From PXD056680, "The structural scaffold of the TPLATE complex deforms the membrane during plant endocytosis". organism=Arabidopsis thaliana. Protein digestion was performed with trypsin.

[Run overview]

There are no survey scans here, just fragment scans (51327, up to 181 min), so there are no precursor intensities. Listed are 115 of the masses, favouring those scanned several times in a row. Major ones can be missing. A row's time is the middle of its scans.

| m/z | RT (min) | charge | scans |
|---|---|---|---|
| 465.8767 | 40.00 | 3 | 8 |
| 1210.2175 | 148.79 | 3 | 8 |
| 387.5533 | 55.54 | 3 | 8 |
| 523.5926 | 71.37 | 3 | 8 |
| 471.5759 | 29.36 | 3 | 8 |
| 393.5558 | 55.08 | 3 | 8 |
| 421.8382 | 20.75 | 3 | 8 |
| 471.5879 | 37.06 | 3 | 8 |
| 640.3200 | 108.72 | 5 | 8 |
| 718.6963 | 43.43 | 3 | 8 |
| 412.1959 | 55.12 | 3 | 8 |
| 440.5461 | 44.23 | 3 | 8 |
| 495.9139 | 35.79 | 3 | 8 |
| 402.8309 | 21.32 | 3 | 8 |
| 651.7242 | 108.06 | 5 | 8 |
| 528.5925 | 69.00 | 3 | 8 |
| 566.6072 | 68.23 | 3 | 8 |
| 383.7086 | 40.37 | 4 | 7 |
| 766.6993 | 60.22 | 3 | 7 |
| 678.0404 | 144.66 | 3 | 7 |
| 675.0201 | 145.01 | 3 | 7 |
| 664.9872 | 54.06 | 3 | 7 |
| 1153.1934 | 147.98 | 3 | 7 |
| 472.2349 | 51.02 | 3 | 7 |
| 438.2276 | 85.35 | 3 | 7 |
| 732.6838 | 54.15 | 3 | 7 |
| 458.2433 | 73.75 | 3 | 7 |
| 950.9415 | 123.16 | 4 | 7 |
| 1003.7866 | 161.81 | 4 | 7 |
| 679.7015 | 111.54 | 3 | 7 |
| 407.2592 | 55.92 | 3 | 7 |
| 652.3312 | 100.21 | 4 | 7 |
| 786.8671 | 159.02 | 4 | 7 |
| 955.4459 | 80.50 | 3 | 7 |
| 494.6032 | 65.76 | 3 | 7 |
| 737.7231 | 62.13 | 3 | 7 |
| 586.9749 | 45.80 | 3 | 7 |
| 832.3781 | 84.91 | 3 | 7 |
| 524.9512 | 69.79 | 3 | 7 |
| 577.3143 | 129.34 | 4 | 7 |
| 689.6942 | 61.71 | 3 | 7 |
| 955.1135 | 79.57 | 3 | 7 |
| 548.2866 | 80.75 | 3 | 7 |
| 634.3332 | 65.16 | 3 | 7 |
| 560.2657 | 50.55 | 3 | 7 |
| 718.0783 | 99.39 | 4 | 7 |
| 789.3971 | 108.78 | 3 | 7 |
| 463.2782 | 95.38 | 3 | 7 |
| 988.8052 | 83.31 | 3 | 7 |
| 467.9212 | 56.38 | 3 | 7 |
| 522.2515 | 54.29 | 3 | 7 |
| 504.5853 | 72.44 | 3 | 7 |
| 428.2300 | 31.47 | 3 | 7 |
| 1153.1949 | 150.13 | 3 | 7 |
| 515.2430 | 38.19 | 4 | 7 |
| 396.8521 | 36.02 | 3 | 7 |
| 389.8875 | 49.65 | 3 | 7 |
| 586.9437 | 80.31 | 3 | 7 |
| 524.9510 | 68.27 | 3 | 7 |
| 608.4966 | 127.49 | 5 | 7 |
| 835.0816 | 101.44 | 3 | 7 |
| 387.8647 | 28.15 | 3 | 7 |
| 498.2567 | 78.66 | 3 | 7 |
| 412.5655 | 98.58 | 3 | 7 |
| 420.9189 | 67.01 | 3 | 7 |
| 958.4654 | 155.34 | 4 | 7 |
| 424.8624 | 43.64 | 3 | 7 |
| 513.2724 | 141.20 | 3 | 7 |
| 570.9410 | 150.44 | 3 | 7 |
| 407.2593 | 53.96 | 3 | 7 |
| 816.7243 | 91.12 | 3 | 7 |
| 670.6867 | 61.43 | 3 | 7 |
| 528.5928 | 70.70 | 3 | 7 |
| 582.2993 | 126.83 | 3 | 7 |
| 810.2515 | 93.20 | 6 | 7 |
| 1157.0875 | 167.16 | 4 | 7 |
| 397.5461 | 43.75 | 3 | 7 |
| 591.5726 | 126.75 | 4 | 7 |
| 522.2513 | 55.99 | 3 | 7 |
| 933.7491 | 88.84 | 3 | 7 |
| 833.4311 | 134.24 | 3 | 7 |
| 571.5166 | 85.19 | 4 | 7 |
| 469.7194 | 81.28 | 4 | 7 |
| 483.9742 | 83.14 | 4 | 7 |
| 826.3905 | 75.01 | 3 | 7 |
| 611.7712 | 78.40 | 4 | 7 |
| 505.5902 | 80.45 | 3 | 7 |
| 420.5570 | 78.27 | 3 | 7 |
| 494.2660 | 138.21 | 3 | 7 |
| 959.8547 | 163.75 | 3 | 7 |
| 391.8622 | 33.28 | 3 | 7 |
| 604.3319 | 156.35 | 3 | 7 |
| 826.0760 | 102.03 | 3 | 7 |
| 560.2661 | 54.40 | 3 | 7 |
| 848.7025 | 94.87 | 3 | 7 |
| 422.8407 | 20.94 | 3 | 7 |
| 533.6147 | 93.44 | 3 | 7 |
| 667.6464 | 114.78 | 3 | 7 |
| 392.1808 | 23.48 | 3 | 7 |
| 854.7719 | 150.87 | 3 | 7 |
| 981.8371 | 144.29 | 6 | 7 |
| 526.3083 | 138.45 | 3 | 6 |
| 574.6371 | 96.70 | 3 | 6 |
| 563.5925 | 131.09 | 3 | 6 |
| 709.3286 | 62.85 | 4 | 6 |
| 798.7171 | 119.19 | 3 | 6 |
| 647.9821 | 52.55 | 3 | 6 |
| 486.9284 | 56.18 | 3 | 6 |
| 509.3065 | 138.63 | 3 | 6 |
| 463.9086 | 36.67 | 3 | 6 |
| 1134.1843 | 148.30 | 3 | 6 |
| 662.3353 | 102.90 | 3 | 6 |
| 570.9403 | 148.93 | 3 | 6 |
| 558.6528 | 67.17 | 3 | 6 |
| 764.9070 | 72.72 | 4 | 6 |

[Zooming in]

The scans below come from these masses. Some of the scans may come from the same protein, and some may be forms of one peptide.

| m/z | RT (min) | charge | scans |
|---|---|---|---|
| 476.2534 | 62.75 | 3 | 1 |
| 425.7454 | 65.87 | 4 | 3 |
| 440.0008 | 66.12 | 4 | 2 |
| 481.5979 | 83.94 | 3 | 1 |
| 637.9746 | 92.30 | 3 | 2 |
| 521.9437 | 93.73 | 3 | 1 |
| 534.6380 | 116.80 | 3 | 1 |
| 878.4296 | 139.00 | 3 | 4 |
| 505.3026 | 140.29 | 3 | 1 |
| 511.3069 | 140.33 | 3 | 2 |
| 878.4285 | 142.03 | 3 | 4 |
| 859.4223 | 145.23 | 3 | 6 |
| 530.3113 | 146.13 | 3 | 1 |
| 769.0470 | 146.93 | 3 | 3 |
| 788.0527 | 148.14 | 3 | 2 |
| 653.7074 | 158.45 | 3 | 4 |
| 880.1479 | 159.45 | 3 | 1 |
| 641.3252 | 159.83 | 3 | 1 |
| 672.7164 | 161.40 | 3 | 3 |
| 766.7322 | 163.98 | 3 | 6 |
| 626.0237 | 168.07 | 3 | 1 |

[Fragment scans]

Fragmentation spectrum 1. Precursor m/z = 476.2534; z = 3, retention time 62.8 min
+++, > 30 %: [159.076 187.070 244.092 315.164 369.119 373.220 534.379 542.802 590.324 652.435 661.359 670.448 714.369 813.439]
Ions assigned: 159.076: a2+ | 187.070: b2+ | 244.092: b3+ | 373.220: y3+ | 542.802: y9++ | 714.369: y5+ | 813.439: y6+
Likeliest peptide: DAGVSAIVFH[Carbamidomethyl]PTR
Confidence: 75%
Close rivals: anything else (confidence 25%)
Protein: Uncharacterized protein At2g18900 (At2g18900, O64620), if the peptide is right

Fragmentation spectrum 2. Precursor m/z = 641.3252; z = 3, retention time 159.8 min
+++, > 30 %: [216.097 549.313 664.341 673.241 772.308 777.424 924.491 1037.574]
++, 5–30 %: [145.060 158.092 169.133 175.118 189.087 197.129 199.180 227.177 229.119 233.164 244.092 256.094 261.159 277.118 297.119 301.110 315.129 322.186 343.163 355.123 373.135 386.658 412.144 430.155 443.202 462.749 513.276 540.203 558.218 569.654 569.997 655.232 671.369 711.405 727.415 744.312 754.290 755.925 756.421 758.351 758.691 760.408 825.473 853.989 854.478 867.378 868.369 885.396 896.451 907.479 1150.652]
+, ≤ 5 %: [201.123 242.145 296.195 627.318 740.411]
Ions assigned: 145.060: a1+ | 158.092: y1-NH3+ | 175.118: y1+ | 199.180: internal LL-CO | 201.123: internal ID-CO | 216.097: a2+ | 227.177: internal LL | 229.119: internal ID | 233.164: internal LF-CO | 244.092: b2+ | 261.159: internal LF | 297.119: internal EGQ-H2O | 315.129: internal EGQ | 322.186: y2+ | 343.163: internal QDV | 355.123: b3-H2O+ | 373.135: b3+ | 412.144: b4-H2O+ | 430.155: b4+ | 462.749: y7++ | 540.203: b5-H2O+ | 549.313: y4+ | 558.218: b5+ | 655.232: b6-H2O+ | 664.341: y5+ | 673.241: b6+ | 744.312: a7+ | 772.308: b7+ | 777.424: y6+ | 867.378: b8-H2O+ | 868.369: b8-NH3+ | 885.396: b8+ | 924.491: y7+ | 1037.574: y8+ | 1150.652: y9+
Likeliest peptide: D[Carbamidomethyl]AEGQDVLLFIDNIFR
Confidence: 45%
Close rivals: [Carbamidomethyl]-DAEGQDVLLFIDNIFR (confidence 15%); anything else (confidence 40%)
The peaks do not settle the modification site.
Protein: ATP synthase subunit beta-1, mitochondrial (At5g08670, P83483) (or a close relative), if the peptide is right

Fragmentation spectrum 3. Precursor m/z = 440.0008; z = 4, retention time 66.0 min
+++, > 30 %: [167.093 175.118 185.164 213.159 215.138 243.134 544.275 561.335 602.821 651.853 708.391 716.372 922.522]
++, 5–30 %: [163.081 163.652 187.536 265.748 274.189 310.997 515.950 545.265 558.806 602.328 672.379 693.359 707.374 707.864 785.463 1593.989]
Ions assigned: 175.118: y1+ | 185.164: a2+ | 213.159: b2+ | 215.138: internal LE-CO | 243.134: internal LE | 274.189: y2+ | 558.806: y9++ | 602.328: y10++ | 651.853: y11++ | 672.379: y6+ | 707.374: y12-H2O++ | 707.864: y12-NH3++ | 716.372: y12++ | 785.463: y7+ | 922.522: y8+
Likeliest peptide: LVLEVSH[Carbamidomethyl]HLGQNVVR
Confidence: 60%
Close rivals: LVLEVSHH[Carbamidomethyl]LGQNVVR (confidence 10%); anything else (confidence 30%)
The peaks do not settle the modification site.
Protein: ATP synthase subunit beta-1, mitochondrial (At5g08670, P83483) (or a close relative), if the peptide is right

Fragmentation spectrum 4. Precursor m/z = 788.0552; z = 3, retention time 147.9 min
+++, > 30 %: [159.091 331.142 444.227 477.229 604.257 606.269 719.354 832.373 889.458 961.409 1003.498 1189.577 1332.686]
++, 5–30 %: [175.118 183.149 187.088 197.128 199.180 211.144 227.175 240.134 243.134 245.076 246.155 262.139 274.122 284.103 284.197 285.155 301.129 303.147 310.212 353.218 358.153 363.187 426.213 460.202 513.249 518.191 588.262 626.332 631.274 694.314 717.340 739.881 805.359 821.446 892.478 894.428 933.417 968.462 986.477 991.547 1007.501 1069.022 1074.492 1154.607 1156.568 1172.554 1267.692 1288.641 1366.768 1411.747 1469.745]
Ions assigned: 159.091: immonium W | 199.180: internal LL-CO | 227.175: internal LL | 243.134: internal EI | 245.076: internal DE | 262.139: y2+ | 274.122: internal C[Carbamidomethyl]L | 284.197: internal GLL | 285.155: internal NGL | 301.129: internal WN | 303.147: a2+ | 331.142: b2+ | 363.187: y3+ | 426.213: b3-H2O+ | 444.227: b3+ | 460.202: y4-NH3+ | 477.229: y4+ | 518.191: internal C[Carbamidomethyl]LDE | 588.262: y5-H2O+ | 604.257: b4+ | 606.269: y5+ | 717.340: b5+ | 719.354: y6+ | 832.373: b6+ | 889.458: y8+ | 933.417: a7+ | 961.409: b7+ | 986.477: y9-NH3+ | 1003.498: y9+ | 1007.501: y17-H2O++ | 1074.492: b8+ | 1172.554: y10-NH3+ | 1189.577: y10+ | 1288.641: y11+
Likeliest peptide: [Carbamidomethyl]-IC[Carbamidomethyl]LC[Carbamidomethyl]LDEIVWNGLLENTDK
Confidence: 75%
Close rivals: anything else (confidence 25%)
Protein: Coatomer subunit zeta (AT9943_LOCUS1327, A0A7G2DVM6), if the peptide is right

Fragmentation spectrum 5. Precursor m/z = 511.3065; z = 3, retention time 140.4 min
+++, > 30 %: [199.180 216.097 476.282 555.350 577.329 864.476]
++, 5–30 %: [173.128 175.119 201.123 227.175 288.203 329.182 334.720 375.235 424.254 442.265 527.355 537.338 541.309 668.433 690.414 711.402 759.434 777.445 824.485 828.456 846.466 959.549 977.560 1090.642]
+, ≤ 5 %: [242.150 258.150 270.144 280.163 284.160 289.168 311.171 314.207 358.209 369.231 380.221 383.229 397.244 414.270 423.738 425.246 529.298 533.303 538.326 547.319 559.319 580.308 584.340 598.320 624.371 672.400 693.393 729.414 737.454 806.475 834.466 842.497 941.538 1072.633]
Ions assigned: 173.128: internal IS-CO | 175.119: y1+ | 199.180: a2+ | 201.123: internal IS | 216.097: internal SQ | 227.175: b2+ | 242.150: internal QI | 280.163: y5-H2O++ | 288.203: y2+ | 289.168: y5++ | 311.171: internal ISQ-H2O | 314.207: b3+ | 329.182: internal ISQ | 358.209: y3-NH3+ | 375.235: y3+ | 380.221: y7-H2O++ | 414.270: a4+ | 423.738: y8-H2O++ | 424.254: b4-H2O+ | 442.265: b4+ | 476.282: y4+ | 527.355: a5+ | 537.338: b5-H2O+ | 538.326: b5-NH3+ | 555.350: b5+ | 559.319: y5-H2O+ | 577.329: y5+ | 668.433: b6+ | 672.400: y6-H2O+ | 690.414: y6+ | 737.454: b7-H2O+ | 759.434: y7-H2O+ | 777.445: y7+ | 824.485: b8-H2O+ | 842.497: b8+ | 846.466: y8-H2O+ | 864.476: y8+ | 959.549: y9-H2O+ | 977.560: y9+ | 1072.633: y10-H2O+ | 1090.642: y10+
Likeliest peptide: LISQIISSLTTSLR
Confidence: 99%
Protein: Tubulin alpha-5 chain (TUBA5, B9DHQ0)

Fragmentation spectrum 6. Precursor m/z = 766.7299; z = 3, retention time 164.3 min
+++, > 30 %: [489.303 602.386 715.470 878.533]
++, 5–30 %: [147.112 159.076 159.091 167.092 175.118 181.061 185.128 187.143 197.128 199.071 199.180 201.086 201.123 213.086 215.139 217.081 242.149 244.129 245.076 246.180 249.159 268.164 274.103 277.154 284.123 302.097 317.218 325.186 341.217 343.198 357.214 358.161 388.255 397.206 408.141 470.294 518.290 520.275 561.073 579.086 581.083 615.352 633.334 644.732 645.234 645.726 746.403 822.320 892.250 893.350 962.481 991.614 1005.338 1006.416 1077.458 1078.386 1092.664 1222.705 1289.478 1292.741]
Ions assigned: 147.112: y1+ | 185.128: internal LA | 187.143: internal TI-CO | 197.128: internal TI-H2O | 201.086: internal AE | 215.139: internal TI | 217.081: a2+ | 242.149: internal AAV | 244.129: internal TAA | 245.076: b2+ | 246.180: y2+ | 249.159: internal IY-CO | 274.103: internal DE[Carbamidomethyl]-CO | 277.154: internal IY | 302.097: internal DE[Carbamidomethyl] | 317.218: y3+ | 343.198: internal TAAV | 357.214: internal ITAA | 388.255: y4+ | 408.141: b3+ | 489.303: y5+ | 602.386: y6+ | 715.470: y7+ | 822.320: b6+ | 878.533: y8+ | 893.350: b7+ | 991.614: y9+ | 1092.664: y10+ | 1292.741: y12+
Likeliest peptide: DEYDE[Carbamidomethyl]LALAETIYIITAAVK
Confidence: 30%
Close rivals: [Carbamidomethyl]-DEYDELALAETIYIITAAVK (confidence 15%); DEYD[Carbamidomethyl]ELALAETIYIITAAVK (confidence 15%); anything else (confidence 40%)
The peaks do not settle the modification site.
Protein: Coatomer subunit zeta (AT9943_LOCUS1327, A0A7G2DVM6), if the peptide is right

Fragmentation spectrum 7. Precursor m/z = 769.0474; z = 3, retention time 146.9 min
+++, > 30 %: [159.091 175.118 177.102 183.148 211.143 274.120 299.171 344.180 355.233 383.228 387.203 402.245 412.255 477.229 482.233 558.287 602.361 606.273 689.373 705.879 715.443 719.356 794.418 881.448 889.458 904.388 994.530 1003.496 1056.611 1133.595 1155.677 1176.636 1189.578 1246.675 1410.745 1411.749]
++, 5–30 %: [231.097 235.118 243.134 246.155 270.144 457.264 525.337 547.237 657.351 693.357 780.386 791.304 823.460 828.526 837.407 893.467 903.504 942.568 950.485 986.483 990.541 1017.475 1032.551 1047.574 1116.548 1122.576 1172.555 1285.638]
Ions assigned: 159.091: immonium W | 274.120: b2+ | 387.203: b3+ | 477.229: y4+ | 547.237: b4+ | 606.273: y5+ | 719.356: y6+ | 889.458: y8+ | 904.388: b7+ | 986.483: y9-NH3+ | 1003.496: y9+ | 1017.475: b8+ | 1116.548: b9+ | 1172.555: y10-NH3+ | 1189.578: y10+
Likeliest peptide: IC[Carbamidomethyl]LC[Carbamidomethyl]LDEIVWNGLLENTDK
Confidence: 99%
Protein: Coatomer subunit zeta (AT9943_LOCUS1327, A0A7G2DVM6)

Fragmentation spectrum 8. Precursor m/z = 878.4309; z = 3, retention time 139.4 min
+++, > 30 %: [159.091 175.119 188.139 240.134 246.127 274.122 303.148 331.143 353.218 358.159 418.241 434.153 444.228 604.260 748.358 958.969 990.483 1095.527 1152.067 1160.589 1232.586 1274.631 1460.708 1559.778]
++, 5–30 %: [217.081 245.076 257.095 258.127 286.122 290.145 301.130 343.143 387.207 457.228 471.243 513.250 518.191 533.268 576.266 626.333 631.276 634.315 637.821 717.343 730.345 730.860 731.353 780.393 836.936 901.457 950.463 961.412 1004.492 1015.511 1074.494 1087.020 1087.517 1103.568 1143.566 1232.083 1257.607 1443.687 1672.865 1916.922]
Ions assigned: 159.091: immonium W | 175.119: y1+ | 217.081: internal TD | 245.076: internal DE | 246.127: internal C[Carbamidomethyl]L-CO | 274.122: internal C[Carbamidomethyl]L | 290.145: y2+ | 301.130: internal WN | 303.148: a2+ | 331.143: b2+ | 358.159: internal LDE | 387.207: internal LC[Carbamidomethyl]L | 418.241: y3+ | 434.153: internal C[Carbamidomethyl]LC[Carbamidomethyl] | 444.228: b3+ | 457.228: internal DEIV | 471.243: internal LDEI | 518.191: internal C[Carbamidomethyl]LDE | 533.268: y4+ | 576.266: a4+ | 604.260: b4+ | 634.315: y5+ | 637.821: y11++ | 717.343: b5+ | 730.345: y6-H2O+ | 730.860: y12++ | 748.358: y6+ | 780.393: y13++ | 836.936: y14++ | 901.457: y15++ | 950.463: y16-NH3++ | 958.969: y16++ | 961.412: b7+ | 990.483: y8+ | 1015.511: y17++ | 1074.494: b8+ | 1087.020: y18-NH3++ | 1087.517: y18-NH3++ isotope | 1095.527: y18++ | 1103.568: y9+ | 1143.566: y10-NH3+ | 1152.067: y19++ | 1160.589: y10+ | 1232.083: y20++ | 1232.586: y20++ isotope | 1257.607: y11-NH3+ | 1274.631: y11+ | 1443.687: y12-NH3+ | 1460.708: y12+ | 1559.778: y13+ | 1672.865: y14+ | 1916.922: y16+
Likeliest peptide: [Carbamidomethyl]-IC[Carbamidomethyl]LC[Carbamidomethyl]LDEIVWNGLLENTDKDR
Confidence: 80%
Close rivals: anything else (confidence 20%)
Protein: Coatomer subunit zeta (AT9943_LOCUS1327, A0A7G2DVM6), if the peptide is right

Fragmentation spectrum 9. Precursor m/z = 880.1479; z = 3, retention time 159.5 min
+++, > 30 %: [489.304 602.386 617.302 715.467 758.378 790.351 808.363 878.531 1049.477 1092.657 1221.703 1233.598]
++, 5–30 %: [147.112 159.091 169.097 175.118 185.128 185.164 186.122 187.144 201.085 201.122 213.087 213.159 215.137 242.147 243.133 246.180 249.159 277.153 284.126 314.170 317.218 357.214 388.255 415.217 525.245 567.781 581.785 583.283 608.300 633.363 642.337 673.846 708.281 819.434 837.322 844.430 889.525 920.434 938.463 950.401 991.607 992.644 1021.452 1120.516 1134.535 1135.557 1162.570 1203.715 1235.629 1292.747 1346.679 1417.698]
Ions assigned: 147.112: y1+ | 185.128: internal LA | 185.164: a2+ | 186.122: internal GK | 187.144: internal TI-CO | 201.085: internal AE | 213.159: b2+ | 215.137: internal TI | 242.147: internal AAV | 243.133: internal EL | 246.180: y2+ | 249.159: internal IY-CO | 277.153: internal IY | 314.170: internal ELA | 317.218: y3+ | 357.214: internal ITAA | 388.255: y4+ | 415.217: internal LAET | 489.304: y5+ | 525.245: b9++ | 581.785: b10++ | 602.386: y6+ | 608.300: b11-H2O++ | 617.302: b11++ | 642.337: b6+ | 673.846: b12++ | 715.467: y7+ | 878.531: y8+ | 920.434: b8+ | 991.607: y9+ | 1049.477: b9+ | 1092.657: y10+ | 1162.570: b10+ | 1221.703: y11+ | 1233.598: b11+ | 1292.747: y12+ | 1346.679: b12+ | 1417.698: b13+
Likeliest peptide: LVGKDEYDELALAETIYIITAAVK
Confidence: 99%
Protein: Coatomer subunit zeta (AT9943_LOCUS1327, A0A7G2DVM6)

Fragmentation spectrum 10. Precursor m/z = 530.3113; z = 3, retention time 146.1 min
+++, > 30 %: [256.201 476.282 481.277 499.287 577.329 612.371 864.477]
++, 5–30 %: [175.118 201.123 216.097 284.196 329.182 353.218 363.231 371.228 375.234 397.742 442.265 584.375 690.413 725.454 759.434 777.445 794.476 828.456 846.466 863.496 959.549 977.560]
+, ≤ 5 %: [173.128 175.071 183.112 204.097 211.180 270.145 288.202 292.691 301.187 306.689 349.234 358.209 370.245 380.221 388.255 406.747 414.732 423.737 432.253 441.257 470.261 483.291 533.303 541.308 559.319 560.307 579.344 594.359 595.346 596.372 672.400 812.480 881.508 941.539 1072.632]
Ions assigned: 173.128: internal IS-CO | 175.071: internal SS | 175.118: y1+ | 183.112: internal IS-H2O | 201.123: internal IS | 216.097: internal SQ | 256.201: a2+ | 284.196: b2+ | 288.202: y2+ | 329.182: internal ISQ | 353.218: b3-H2O+ | 358.209: y3-NH3+ | 371.228: b3+ | 375.234: y3+ | 380.221: y7-H2O++ | 423.737: y8-H2O++ | 442.265: internal ISQI | 476.282: y4+ | 481.277: b4-H2O+ | 499.287: b4+ | 559.319: y5-H2O+ | 560.307: y5-NH3+ | 577.329: y5+ | 584.375: a5+ | 594.359: b5-H2O+ | 595.346: b5-NH3+ | 612.371: b5+ | 672.400: y6-H2O+ | 690.413: y6+ | 725.454: b6+ | 759.434: y7-H2O+ | 777.445: y7+ | 794.476: b7-H2O+ | 812.480: b7+ | 846.466: y8-H2O+ | 864.477: y8+ | 881.508: b8-H2O+ | 959.549: y9-H2O+ | 977.560: y9+ | 1072.632: y10-H2O+
Likeliest peptide: [Carbamidomethyl]-LISQIISSLTTSLR
Confidence: 40%
Close rivals: anything else (confidence 60%)
Protein: Tubulin alpha-5 chain (TUBA5, B9DHQ0), if the peptide is right

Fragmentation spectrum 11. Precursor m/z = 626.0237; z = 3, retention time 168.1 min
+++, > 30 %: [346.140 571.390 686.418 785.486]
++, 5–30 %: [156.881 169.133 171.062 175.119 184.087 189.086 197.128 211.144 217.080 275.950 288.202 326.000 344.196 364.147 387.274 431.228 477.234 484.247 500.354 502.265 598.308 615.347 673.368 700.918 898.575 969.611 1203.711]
Ions assigned: 169.133: internal PV-CO | 175.119: y1+ | 189.086: a2+ | 197.128: internal PV | 211.144: internal LP | 217.080: b2+ | 288.202: y2+ | 344.196: internal PVF | 346.140: b3-H2O+ | 364.147: b3+ | 387.274: y3+ | 431.228: internal PVFS | 477.234: b4+ | 500.354: y4+ | 502.265: internal PVFSA | 571.390: y5+ | 615.347: internal PVFSAL | 686.418: y6+ | 785.486: y7+ | 898.575: y8+ | 969.611: y9+ | 1203.711: y11+
Likeliest peptide: DTFLPVFSALVDALVLR
Confidence: 99%
Protein: ARM repeat superfamily protein (At1g12930, F4HNZ9)

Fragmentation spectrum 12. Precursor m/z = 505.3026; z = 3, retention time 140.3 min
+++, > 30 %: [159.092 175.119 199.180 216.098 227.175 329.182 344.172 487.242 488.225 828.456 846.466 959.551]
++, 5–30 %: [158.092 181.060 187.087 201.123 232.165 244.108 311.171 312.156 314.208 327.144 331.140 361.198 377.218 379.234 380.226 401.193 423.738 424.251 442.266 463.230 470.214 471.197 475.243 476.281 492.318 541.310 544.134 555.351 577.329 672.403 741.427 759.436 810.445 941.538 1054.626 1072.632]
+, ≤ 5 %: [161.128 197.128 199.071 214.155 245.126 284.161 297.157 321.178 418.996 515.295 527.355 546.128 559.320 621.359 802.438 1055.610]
Relative to scan 5, the neutral mass is about 18.01 Da lighter. The peaks in common include that scan's b2+, b3+, b4+, b5+, y1+ and y4+. Shifted by that mass: scan 5's y5+ to 559.320, y6+ to 672.403, y7+ to 759.436, y8+ to 846.466, y9+ to 959.551.
Ions assigned: 158.092: y1-NH3+ | 175.119: y1+ | 197.128: internal LT[Dehydrated] | 199.180: a2+ | 201.123: internal IS | 216.098: internal SQ | 227.175: b2+ | 284.161: internal SLT[Dehydrated] | 311.171: internal ISQ-H2O | 314.208: b3+ | 329.182: internal ISQ | 423.738: y8++ | 424.251: b4-H2O+ | 442.266: b4+ | 476.281: y4+ | 527.355: a5+ | 541.310: y5-H2O+ | 555.351: b5+ | 559.320: y5+ | 672.403: y6+ | 741.427: y7-H2O+ | 759.436: y7+ | 828.456: y8-H2O+ | 846.466: y8+ | 941.538: y9-H2O+ | 959.551: y9+ | 1054.626: y10-H2O+ | 1055.610: y10-NH3+ | 1072.632: y10+
Likeliest peptide: LISQIISSLT[Dehydrated]TSLR
Confidence: 65%
Close rivals: LISQIISS[Dehydrated]LTTSLR (confidence 15%); anything else (confidence 20%)
The peaks do not settle the modification site.
Protein: Tubulin alpha-5 chain (TUBA5, B9DHQ0), if the peptide is right

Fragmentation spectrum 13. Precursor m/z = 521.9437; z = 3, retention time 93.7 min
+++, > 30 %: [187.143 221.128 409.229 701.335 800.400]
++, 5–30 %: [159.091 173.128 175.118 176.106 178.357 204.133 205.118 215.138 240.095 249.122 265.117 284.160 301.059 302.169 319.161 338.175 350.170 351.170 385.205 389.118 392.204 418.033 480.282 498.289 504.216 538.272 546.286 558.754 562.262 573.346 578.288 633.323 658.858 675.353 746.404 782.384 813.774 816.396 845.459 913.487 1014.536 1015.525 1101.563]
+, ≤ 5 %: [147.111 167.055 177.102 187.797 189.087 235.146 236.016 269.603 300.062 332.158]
Ions assigned: 175.118: y1+ | 187.143: internal TL-CO | 189.087: internal ST | 205.118: y3++ | 215.138: internal TL | 221.128: a2+ | 249.122: b2+ | 284.160: internal TLS-H2O | 302.169: internal TLS | 332.158: b3-H2O+ | 350.170: b3+ | 351.170: y5++ | 392.204: y3-NH3+ | 409.229: y3+ | 538.272: y4+ | 633.323: b6-H2O+ | 701.335: y5+ | 746.404: b7-H2O+ | 782.384: y6-H2O+ | 800.400: y6+ | 913.487: y7+ | 1014.536: y8+ | 1101.563: y9+
Likeliest peptide: TFTLSTIVYEPHR
Confidence: 99%
Protein: Uncharacterized protein At2g18900 (At2g18900, O64620)

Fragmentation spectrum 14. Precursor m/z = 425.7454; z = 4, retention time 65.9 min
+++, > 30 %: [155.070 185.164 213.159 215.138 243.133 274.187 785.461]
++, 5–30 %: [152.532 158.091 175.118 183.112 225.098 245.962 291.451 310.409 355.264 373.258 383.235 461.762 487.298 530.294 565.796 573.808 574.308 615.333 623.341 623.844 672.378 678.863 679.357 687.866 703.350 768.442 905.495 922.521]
Ions assigned: 158.091: y1-NH3+ | 175.118: y1+ | 185.164: a2+ | 213.159: b2+ | 215.138: internal LE-CO | 225.098: internal SH | 243.133: internal LE | 274.187: y2+ | 373.258: y3+ | 461.762: y8++ | 487.298: y4+ | 530.294: y9++ | 573.808: y10++ | 574.308: y10++ isotope | 623.341: y11++ | 623.844: y11++ isotope | 672.378: y6+ | 678.863: y12-H2O++ | 679.357: y12-NH3++ | 687.866: y12++ | 768.442: y7-NH3+ | 785.461: y7+ | 905.495: y8-NH3+ | 922.521: y8+
Likeliest peptide: LVLEVSHHLGQNVVR
Confidence: 99%
Protein: ATP synthase subunit beta-1, mitochondrial (At5g08670, P83483) (or a close relative)

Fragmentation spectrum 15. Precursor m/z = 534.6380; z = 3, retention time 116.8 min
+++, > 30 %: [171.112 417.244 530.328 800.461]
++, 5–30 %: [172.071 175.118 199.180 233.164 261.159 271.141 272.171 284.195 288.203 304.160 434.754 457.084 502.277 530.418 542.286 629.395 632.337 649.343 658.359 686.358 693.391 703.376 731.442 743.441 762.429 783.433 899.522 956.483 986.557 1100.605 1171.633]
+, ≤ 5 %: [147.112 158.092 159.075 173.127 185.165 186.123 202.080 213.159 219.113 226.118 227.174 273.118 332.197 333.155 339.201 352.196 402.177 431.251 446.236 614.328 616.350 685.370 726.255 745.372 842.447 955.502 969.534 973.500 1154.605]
Ions assigned: 158.092: y1-NH3+ | 171.112: b2+ | 172.071: internal GN | 175.118: y1+ | 185.165: internal VL-CO | 199.180: internal LI-CO | 202.080: internal NS | 213.159: internal VL | 219.113: internal FA | 227.174: internal LI | 233.164: internal LF-CO | 261.159: internal LF | 271.141: internal VGN | 273.118: internal ANS | 284.195: b3+ | 304.160: y2+ | 332.197: internal LFA | 333.155: internal FAN | 417.244: y3+ | 446.236: internal LFAN | 530.328: y4+ | 542.286: y10-NH3++ | 616.350: b6+ | 629.395: y5+ | 685.370: b7-H2O+ | 686.358: b7-NH3+ | 703.376: b7+ | 743.441: y6+ | 783.433: y7-NH3+ | 800.461: y7+ | 842.447: b9-NH3+ | 899.522: y8+ | 955.502: b10-H2O+ | 956.483: b10-NH3+ | 969.534: y9-NH3+ | 973.500: b10+ | 986.557: y9+ | 1100.605: y10+ | 1154.605: y11-NH3+ | 1171.633: y11+
Likeliest peptide: AVLFANSVGNVLIER
Confidence: 99%
Protein: Coatomer subunit zeta (AT9943_LOCUS1327, A0A7G2DVM6)

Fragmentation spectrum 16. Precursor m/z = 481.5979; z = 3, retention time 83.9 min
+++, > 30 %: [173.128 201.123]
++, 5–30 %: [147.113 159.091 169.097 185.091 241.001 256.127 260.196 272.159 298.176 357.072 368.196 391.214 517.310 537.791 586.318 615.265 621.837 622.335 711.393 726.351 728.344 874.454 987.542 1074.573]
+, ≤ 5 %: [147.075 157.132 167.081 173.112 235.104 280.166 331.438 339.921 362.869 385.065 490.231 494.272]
Ions assigned: 147.113: y1+ | 159.091: immonium W | 167.081: internal PS-H2O | 169.097: internal AP | 173.128: a2+ | 185.091: internal PS | 201.123: b2+ | 256.127: internal APS | 260.196: y2+ | 272.159: b3+ | 280.166: internal PSI-H2O | 298.176: internal PSI | 391.214: y10+++ | 494.272: y8++ | 517.310: y4+ | 537.791: y9++ | 586.318: y10++ | 621.837: y11++ | 622.335: y11++ isotope | 711.393: y6+ | 874.454: y7+ | 987.542: y8+ | 1074.573: y9+
Likeliest peptide: SLAPSIYGHAWIK
Confidence: 99%
Protein: DNA replication licensing factor MCM3 (MCM3, Q9FL33)

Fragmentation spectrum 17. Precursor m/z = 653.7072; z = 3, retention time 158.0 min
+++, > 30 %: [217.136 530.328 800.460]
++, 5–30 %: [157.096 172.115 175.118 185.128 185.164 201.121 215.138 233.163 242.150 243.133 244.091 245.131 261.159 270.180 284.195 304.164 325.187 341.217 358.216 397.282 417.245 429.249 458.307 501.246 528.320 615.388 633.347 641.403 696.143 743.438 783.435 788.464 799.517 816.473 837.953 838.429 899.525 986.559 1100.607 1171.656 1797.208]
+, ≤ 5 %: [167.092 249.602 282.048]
Against scan 15, this peptide measures about 357.21 Da heavier. Recurring here: that scan's y2+, y3+, y4+, y6+, y7+, y8+, y9+ and y10+. Shifted by that mass: scan 15's b2+ to 528.320 (b5+ here), b3+ to 641.403 (b6+ here).
Ions assigned: 157.096: internal VG | 175.118: y1+ | 185.128: internal LA | 215.138: internal IE-CO | 217.136: a2+ | 233.163: internal LF-CO | 243.133: internal IE | 245.131: b2+ | 261.159: internal LF | 284.195: internal LAV | 304.164: y2+ | 358.216: b3+ | 397.282: internal ILAV | 417.245: y3+ | 429.249: b4+ | 528.320: b5+ | 530.328: y4+ | 641.403: b6+ | 743.438: y6+ | 783.435: y7-NH3+ | 788.464: b7+ | 800.460: y7+ | 899.525: y8+ | 986.559: y9+ | 1100.607: y10+
Likeliest peptide: MILAVLFANSVGNVLIER
Confidence: 99%
Protein: Coatomer subunit zeta (AT9943_LOCUS1327, A0A7G2DVM6)

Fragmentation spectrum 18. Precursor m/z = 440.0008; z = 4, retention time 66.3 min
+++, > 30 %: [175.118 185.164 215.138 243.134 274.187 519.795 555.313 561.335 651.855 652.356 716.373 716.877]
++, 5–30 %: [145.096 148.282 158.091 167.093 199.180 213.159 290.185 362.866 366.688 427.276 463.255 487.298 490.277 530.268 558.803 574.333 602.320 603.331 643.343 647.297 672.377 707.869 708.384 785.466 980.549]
Relative to scan 14, this peptide measures about 57.02 Da heavier. Recurring here: scan 14's b2+, y1+, y2+, y4+, y6+ and y7+. Shifted by that mass, divided by the ion's charge: scan 14's y8++ to 490.277, y9++ to 558.803, y10++ to 602.320, y11++ to 651.855, y12++ to 716.373.
Ions assigned: 158.091: y1-NH3+ | 175.118: y1+ | 185.164: a2+ | 213.159: b2+ | 215.138: internal LE-CO | 243.134: internal LE | 274.187: y2+ | 487.298: y4+ | 490.277: y8++ | 558.803: y9++ | 602.320: y10++ | 643.343: y11-NH3++ | 651.855: y11++ | 652.356: y11++ isotope | 672.377: y6+ | 707.869: y12-NH3++ | 716.373: y12++ | 716.877: y12++ isotope | 785.466: y7+
Likeliest peptide: LVLEVSHH[Carbamidomethyl]LGQNVVR
Confidence: 65%
Close rivals: LVLEVSH[Carbamidomethyl]HLGQNVVR (confidence 10%); anything else (confidence 25%)
The peaks do not settle the modification site.
Protein: ATP synthase subunit beta-1, mitochondrial (At5g08670, P83483) (or a close relative), if the peptide is right

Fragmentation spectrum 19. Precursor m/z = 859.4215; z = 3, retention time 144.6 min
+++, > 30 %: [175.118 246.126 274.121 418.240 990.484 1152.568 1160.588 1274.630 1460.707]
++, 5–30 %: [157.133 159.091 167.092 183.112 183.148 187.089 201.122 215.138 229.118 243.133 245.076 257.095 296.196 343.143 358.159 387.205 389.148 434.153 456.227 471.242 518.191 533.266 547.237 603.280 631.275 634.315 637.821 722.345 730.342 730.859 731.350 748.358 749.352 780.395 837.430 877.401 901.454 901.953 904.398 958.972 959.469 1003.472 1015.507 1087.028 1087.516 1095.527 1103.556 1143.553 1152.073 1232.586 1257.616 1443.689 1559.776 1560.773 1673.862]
Relative to scan 7, the neutral mass is about 271.12 Da heavier. The peaks in common include that scan's b2+, b3+, b4+ and b7+. Moved by the same mass: that scan's y4+ to 748.358 (y6+ here), y5+ to 877.401 (y7+ here), y6+ to 990.484 (y8+ here), y8+ to 1160.588 (y10+ here), y9+ to 1274.630 (y11+ here).
Ions assigned: 159.091: immonium W | 175.118: y1+ | 201.122: internal LD-CO | 215.138: internal EI-CO | 229.118: internal LD | 243.133: internal EI | 245.076: internal DE | 246.126: a2+ | 274.121: b2+ | 358.159: internal LDE | 387.205: b3+ | 389.148: internal C[Carbamidomethyl]LD | 418.240: y3+ | 434.153: internal C[Carbamidomethyl]LC[Carbamidomethyl] | 471.242: internal LDEI | 518.191: internal C[Carbamidomethyl]LDE | 533.266: y4+ | 547.237: b4+ | 634.315: y5+ | 637.821: y11++ | 722.345: y12-NH3++ | 730.342: y6-H2O+ | 730.859: y12++ | 748.358: y6+ | 780.395: y13++ | 877.401: y7+ | 901.454: y15++ | 901.953: y15++ isotope | 904.398: b7+ | 958.972: y16++ | 959.469: y16++ isotope | 990.484: y8+ | 1015.507: y17++ | 1095.527: y18++ | 1103.556: y9+ | 1143.553: y10-NH3+ | 1152.073: y19++ | 1152.568: y19++ isotope | 1160.588: y10+ | 1257.616: y11-NH3+ | 1274.630: y11+ | 1443.689: y12-NH3+ | 1460.707: y12+ | 1559.776: y13+ | 1560.773: y13+ isotope
Likeliest peptide: IC[Carbamidomethyl]LC[Carbamidomethyl]LDEIVWNGLLENTDKDR
Confidence: 99%
Protein: Coatomer subunit zeta (AT9943_LOCUS1327, A0A7G2DVM6)

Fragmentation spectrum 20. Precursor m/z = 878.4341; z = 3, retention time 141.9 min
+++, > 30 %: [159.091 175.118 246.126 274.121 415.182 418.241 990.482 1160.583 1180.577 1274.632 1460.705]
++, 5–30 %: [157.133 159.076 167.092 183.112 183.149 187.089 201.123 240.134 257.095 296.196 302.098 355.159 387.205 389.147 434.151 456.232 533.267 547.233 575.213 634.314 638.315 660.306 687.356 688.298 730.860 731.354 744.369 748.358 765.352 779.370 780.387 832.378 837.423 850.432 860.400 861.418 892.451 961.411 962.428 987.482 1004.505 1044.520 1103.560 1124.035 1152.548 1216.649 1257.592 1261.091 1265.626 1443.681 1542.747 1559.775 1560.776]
Ions assigned: 159.091: immonium W | 175.118: y1+ | 246.126: a2+ | 274.121: b2+ | 302.098: internal D[Carbamidomethyl]E | 387.205: b3+ | 415.182: internal LD[Carbamidomethyl]E | 418.241: y3+ | 434.151: internal C[Carbamidomethyl]LC[Carbamidomethyl] | 533.267: y4+ | 547.233: b4+ | 575.213: internal C[Carbamidomethyl]LD[Carbamidomethyl]E | 634.314: y5+ | 730.860: y12++ | 748.358: y6+ | 780.387: y13++ | 892.451: y15-H2O++ | 961.411: b7+ | 987.482: y16++ | 990.482: y8+ | 1103.560: y9+ | 1124.035: y18++ | 1160.583: y10+ | 1180.577: y19++ | 1257.592: y11-NH3+ | 1274.632: y11+ | 1443.681: y12-NH3+ | 1460.705: y12+ | 1542.747: y13-NH3+ | 1559.775: y13+ | 1560.776: y13+ isotope
Likeliest peptide: IC[Carbamidomethyl]LC[Carbamidomethyl]LD[Carbamidomethyl]EIVWNGLLENTDKDR
Confidence: 20%
Close rivals: IC[Carbamidomethyl]LC[Carbamidomethyl]LDE[Carbamidomethyl]IVWNGLLENTDKDR (confidence 15%); anything else (confidence 65%)
The peaks do not settle the modification site.
Protein: Coatomer subunit zeta (AT9943_LOCUS1327, A0A7G2DVM6), if the peptide is right

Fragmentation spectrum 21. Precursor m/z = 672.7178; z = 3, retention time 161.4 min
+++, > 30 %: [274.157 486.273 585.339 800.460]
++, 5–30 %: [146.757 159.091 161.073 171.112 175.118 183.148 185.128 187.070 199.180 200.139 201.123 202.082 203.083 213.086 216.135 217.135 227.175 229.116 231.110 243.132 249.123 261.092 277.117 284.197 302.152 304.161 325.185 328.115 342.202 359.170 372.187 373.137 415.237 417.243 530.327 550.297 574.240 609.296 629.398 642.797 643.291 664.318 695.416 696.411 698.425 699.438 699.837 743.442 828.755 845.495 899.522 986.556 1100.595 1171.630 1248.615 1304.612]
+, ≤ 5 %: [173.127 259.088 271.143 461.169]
Against scan 17, the neutral mass is about 57.03 Da heavier. The peaks in common include scan 17's y2+, y3+, y4+, y6+, y7+, y8+, y9+ and y10+. Moved by the same mass: that scan's b3+ to 415.237, b4+ to 486.273, b5+ to 585.339, b6+ to 698.425, b7+ to 845.495.
Ions assigned: 161.073: a1+ | 171.112: internal AV | 175.118: y1+ | 185.128: internal LA | 199.180: internal IL-CO | 202.082: internal NS | 227.175: internal IL | 243.132: internal IE | 274.157: a2+ | 284.197: internal LAV | 302.152: b2+ | 304.161: y2+ | 372.187: internal ANSV | 415.237: b3+ | 417.243: y3+ | 486.273: b4+ | 530.327: y4+ | 585.339: b5+ | 629.398: y5+ | 698.425: b6+ | 743.442: y6+ | 800.460: y7+ | 845.495: b7+ | 899.522: y8+ | 986.556: y9+ | 1100.595: y10+ | 1171.630: y11+
Likeliest peptide: [Carbamidomethyl]-MILAVLFANSVGNVLIER
Confidence: 70%
Close rivals: M[Carbamidomethyl]ILAVLFANSVGNVLIER (confidence 5%); anything else (confidence 25%)
The peaks do not settle the modification site.
Protein: Coatomer subunit zeta (AT9943_LOCUS1327, A0A7G2DVM6), if the peptide is right

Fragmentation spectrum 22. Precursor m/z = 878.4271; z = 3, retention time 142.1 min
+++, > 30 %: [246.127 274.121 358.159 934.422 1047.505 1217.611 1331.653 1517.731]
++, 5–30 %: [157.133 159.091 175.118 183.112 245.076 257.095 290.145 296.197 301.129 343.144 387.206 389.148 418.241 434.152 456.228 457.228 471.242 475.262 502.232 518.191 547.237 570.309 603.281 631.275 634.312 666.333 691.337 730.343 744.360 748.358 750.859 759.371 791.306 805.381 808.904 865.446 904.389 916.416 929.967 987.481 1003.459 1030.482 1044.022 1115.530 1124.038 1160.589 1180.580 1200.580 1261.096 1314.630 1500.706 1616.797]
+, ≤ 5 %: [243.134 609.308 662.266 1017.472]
Ions assigned: 159.091: immonium W | 175.118: y1+ | 243.134: internal EI | 245.076: internal DE | 246.127: a2+ | 274.121: b2+ | 290.145: y2+ | 301.129: internal WN | 358.159: internal LDE | 387.206: b3+ | 389.148: internal C[Carbamidomethyl]LD | 418.241: y3+ | 434.152: internal C[Carbamidomethyl]LC[Carbamidomethyl] | 457.228: internal DEIV | 471.242: internal LDEI | 502.232: internal LC[Carbamidomethyl]LD | 518.191: internal C[Carbamidomethyl]LDE | 547.237: b4+ | 609.308: y10++ | 634.312: y5+ | 666.333: y11++ | 730.343: y6-H2O+ | 748.358: y6+ | 750.859: y12-NH3++ | 759.371: y12++ | 808.904: y13++ | 865.446: y14++ | 904.389: b7+ | 916.416: y7-H2O+ | 929.967: y15++ | 934.422: y7+ | 987.481: y16++ | 1017.472: b8+ | 1030.482: y8-NH3+ | 1044.022: y17++ | 1047.505: y8+ | 1115.530: y18-NH3++ | 1124.038: y18++ | 1160.589: y9+ | 1180.580: y19++ | 1200.580: y10-NH3+ | 1217.611: y10+ | 1314.630: y11-NH3+ | 1331.653: y11+ | 1500.706: y12-NH3+ | 1517.731: y12+ | 1616.797: y13+
Likeliest peptide: IC[Carbamidomethyl]LC[Carbamidomethyl]LDEIVWNGLLE[Carbamidomethyl]NTDKDR
Confidence: 50%
Close rivals: IC[Carbamidomethyl]LC[Carbamidomethyl]LDEIVWNGLLENTD[Carbamidomethyl]KDR (confidence 15%); IC[Carbamidomethyl]LC[Carbamidomethyl]LDEIVWNGLLENTDK[Carbamidomethyl]DR (confidence 5%); anything else (confidence 30%)
The peaks do not settle the modification site.
Protein: Coatomer subunit zeta (AT9943_LOCUS1327, A0A7G2DVM6), if the peptide is right

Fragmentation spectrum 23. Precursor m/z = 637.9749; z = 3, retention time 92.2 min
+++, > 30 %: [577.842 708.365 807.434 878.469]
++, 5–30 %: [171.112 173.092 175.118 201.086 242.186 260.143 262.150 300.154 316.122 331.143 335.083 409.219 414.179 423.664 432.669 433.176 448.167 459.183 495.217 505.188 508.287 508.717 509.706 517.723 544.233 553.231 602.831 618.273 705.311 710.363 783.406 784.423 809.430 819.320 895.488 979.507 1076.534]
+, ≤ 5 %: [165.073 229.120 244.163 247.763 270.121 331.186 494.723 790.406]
Ions assigned: none made
Likeliest peptide: unknown

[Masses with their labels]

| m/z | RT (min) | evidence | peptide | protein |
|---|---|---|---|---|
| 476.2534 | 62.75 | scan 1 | DAGVSAIVFH[Carbamidomethyl]PTR (uncertain) | Uncharacterized protein At2g18900 (O64620), if the peptide is right |
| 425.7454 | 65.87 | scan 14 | LVLEVSHHLGQNVVR | At5g08670 (or a close relative) |
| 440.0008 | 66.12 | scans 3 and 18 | LVLEVSHH[Carbamidomethyl]LGQNVVR (uncertain) | At5g08670 (or a close relative), if the peptide is right |
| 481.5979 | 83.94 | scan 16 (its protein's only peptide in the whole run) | SLAPSIYGHAWIK | MCM3 (rests on one peptide) |
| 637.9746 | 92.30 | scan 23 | not assigned | - |
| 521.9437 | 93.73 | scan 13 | TFTLSTIVYEPHR | Uncharacterized protein At2g18900 (O64620) |
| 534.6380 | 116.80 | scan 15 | AVLFANSVGNVLIER | Coatomer subunit zeta (A0A7G2DVM6) |
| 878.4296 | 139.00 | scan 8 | [Carbamidomethyl]-IC[Carbamidomethyl]LC[Carbamidomethyl]LDEIVWNGLLENTDKDR (uncertain) | Coatomer subunit zeta (A0A7G2DVM6), if the peptide is right |
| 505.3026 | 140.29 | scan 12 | LISQIISSLT[Dehydrated]TSLR (uncertain) | TUBA5, if the peptide is right |
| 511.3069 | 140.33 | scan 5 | LISQIISSLTTSLR | TUBA5 |
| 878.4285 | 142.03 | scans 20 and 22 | IC[Carbamidomethyl]LC[Carbamidomethyl]LDEIVWNGLLE[Carbamidomethyl]NTDKDR (only a guess) | Coatomer subunit zeta (A0A7G2DVM6), if the peptide is right |
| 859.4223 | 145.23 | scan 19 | IC[Carbamidomethyl]LC[Carbamidomethyl]LDEIVWNGLLENTDKDR | Coatomer subunit zeta (A0A7G2DVM6) |
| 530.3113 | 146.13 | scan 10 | [Carbamidomethyl]-LISQIISSLTTSLR (only a guess) | TUBA5, if the peptide is right |
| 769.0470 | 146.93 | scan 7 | IC[Carbamidomethyl]LC[Carbamidomethyl]LDEIVWNGLLENTDK | Coatomer subunit zeta (A0A7G2DVM6) |
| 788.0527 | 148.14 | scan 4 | [Carbamidomethyl]-IC[Carbamidomethyl]LC[Carbamidomethyl]LDEIVWNGLLENTDK (uncertain) | Coatomer subunit zeta (A0A7G2DVM6), if the peptide is right |
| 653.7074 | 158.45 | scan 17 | MILAVLFANSVGNVLIER | Coatomer subunit zeta (A0A7G2DVM6) |
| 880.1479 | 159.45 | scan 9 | LVGKDEYDELALAETIYIITAAVK | Coatomer subunit zeta (A0A7G2DVM6) |
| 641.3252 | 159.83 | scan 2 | D[Carbamidomethyl]AEGQDVLLFIDNIFR (only a guess) | At5g08670 (or a close relative), if the peptide is right |
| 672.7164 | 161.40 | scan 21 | [Carbamidomethyl]-MILAVLFANSVGNVLIER (uncertain) | Coatomer subunit zeta (A0A7G2DVM6), if the peptide is right |
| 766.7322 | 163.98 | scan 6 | DEYDE[Carbamidomethyl]LALAETIYIITAAVK (only a guess) | Coatomer subunit zeta (A0A7G2DVM6), if the peptide is right |
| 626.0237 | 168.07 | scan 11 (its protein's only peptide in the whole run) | DTFLPVFSALVDALVLR | ARM repeat superfamily protein (F4HNZ9) (rests on one peptide) |

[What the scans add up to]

- Scans 7, 9, 15, 17 and 19: 5 peptides of Coatomer subunit zeta (AT9943_LOCUS1327, A0A7G2DVM6). These scans cover residues 40-57, 111-134 and 153-173 of its 186 residues. Scans 4, 6, 8, 20, 21 and 22 may belong here too.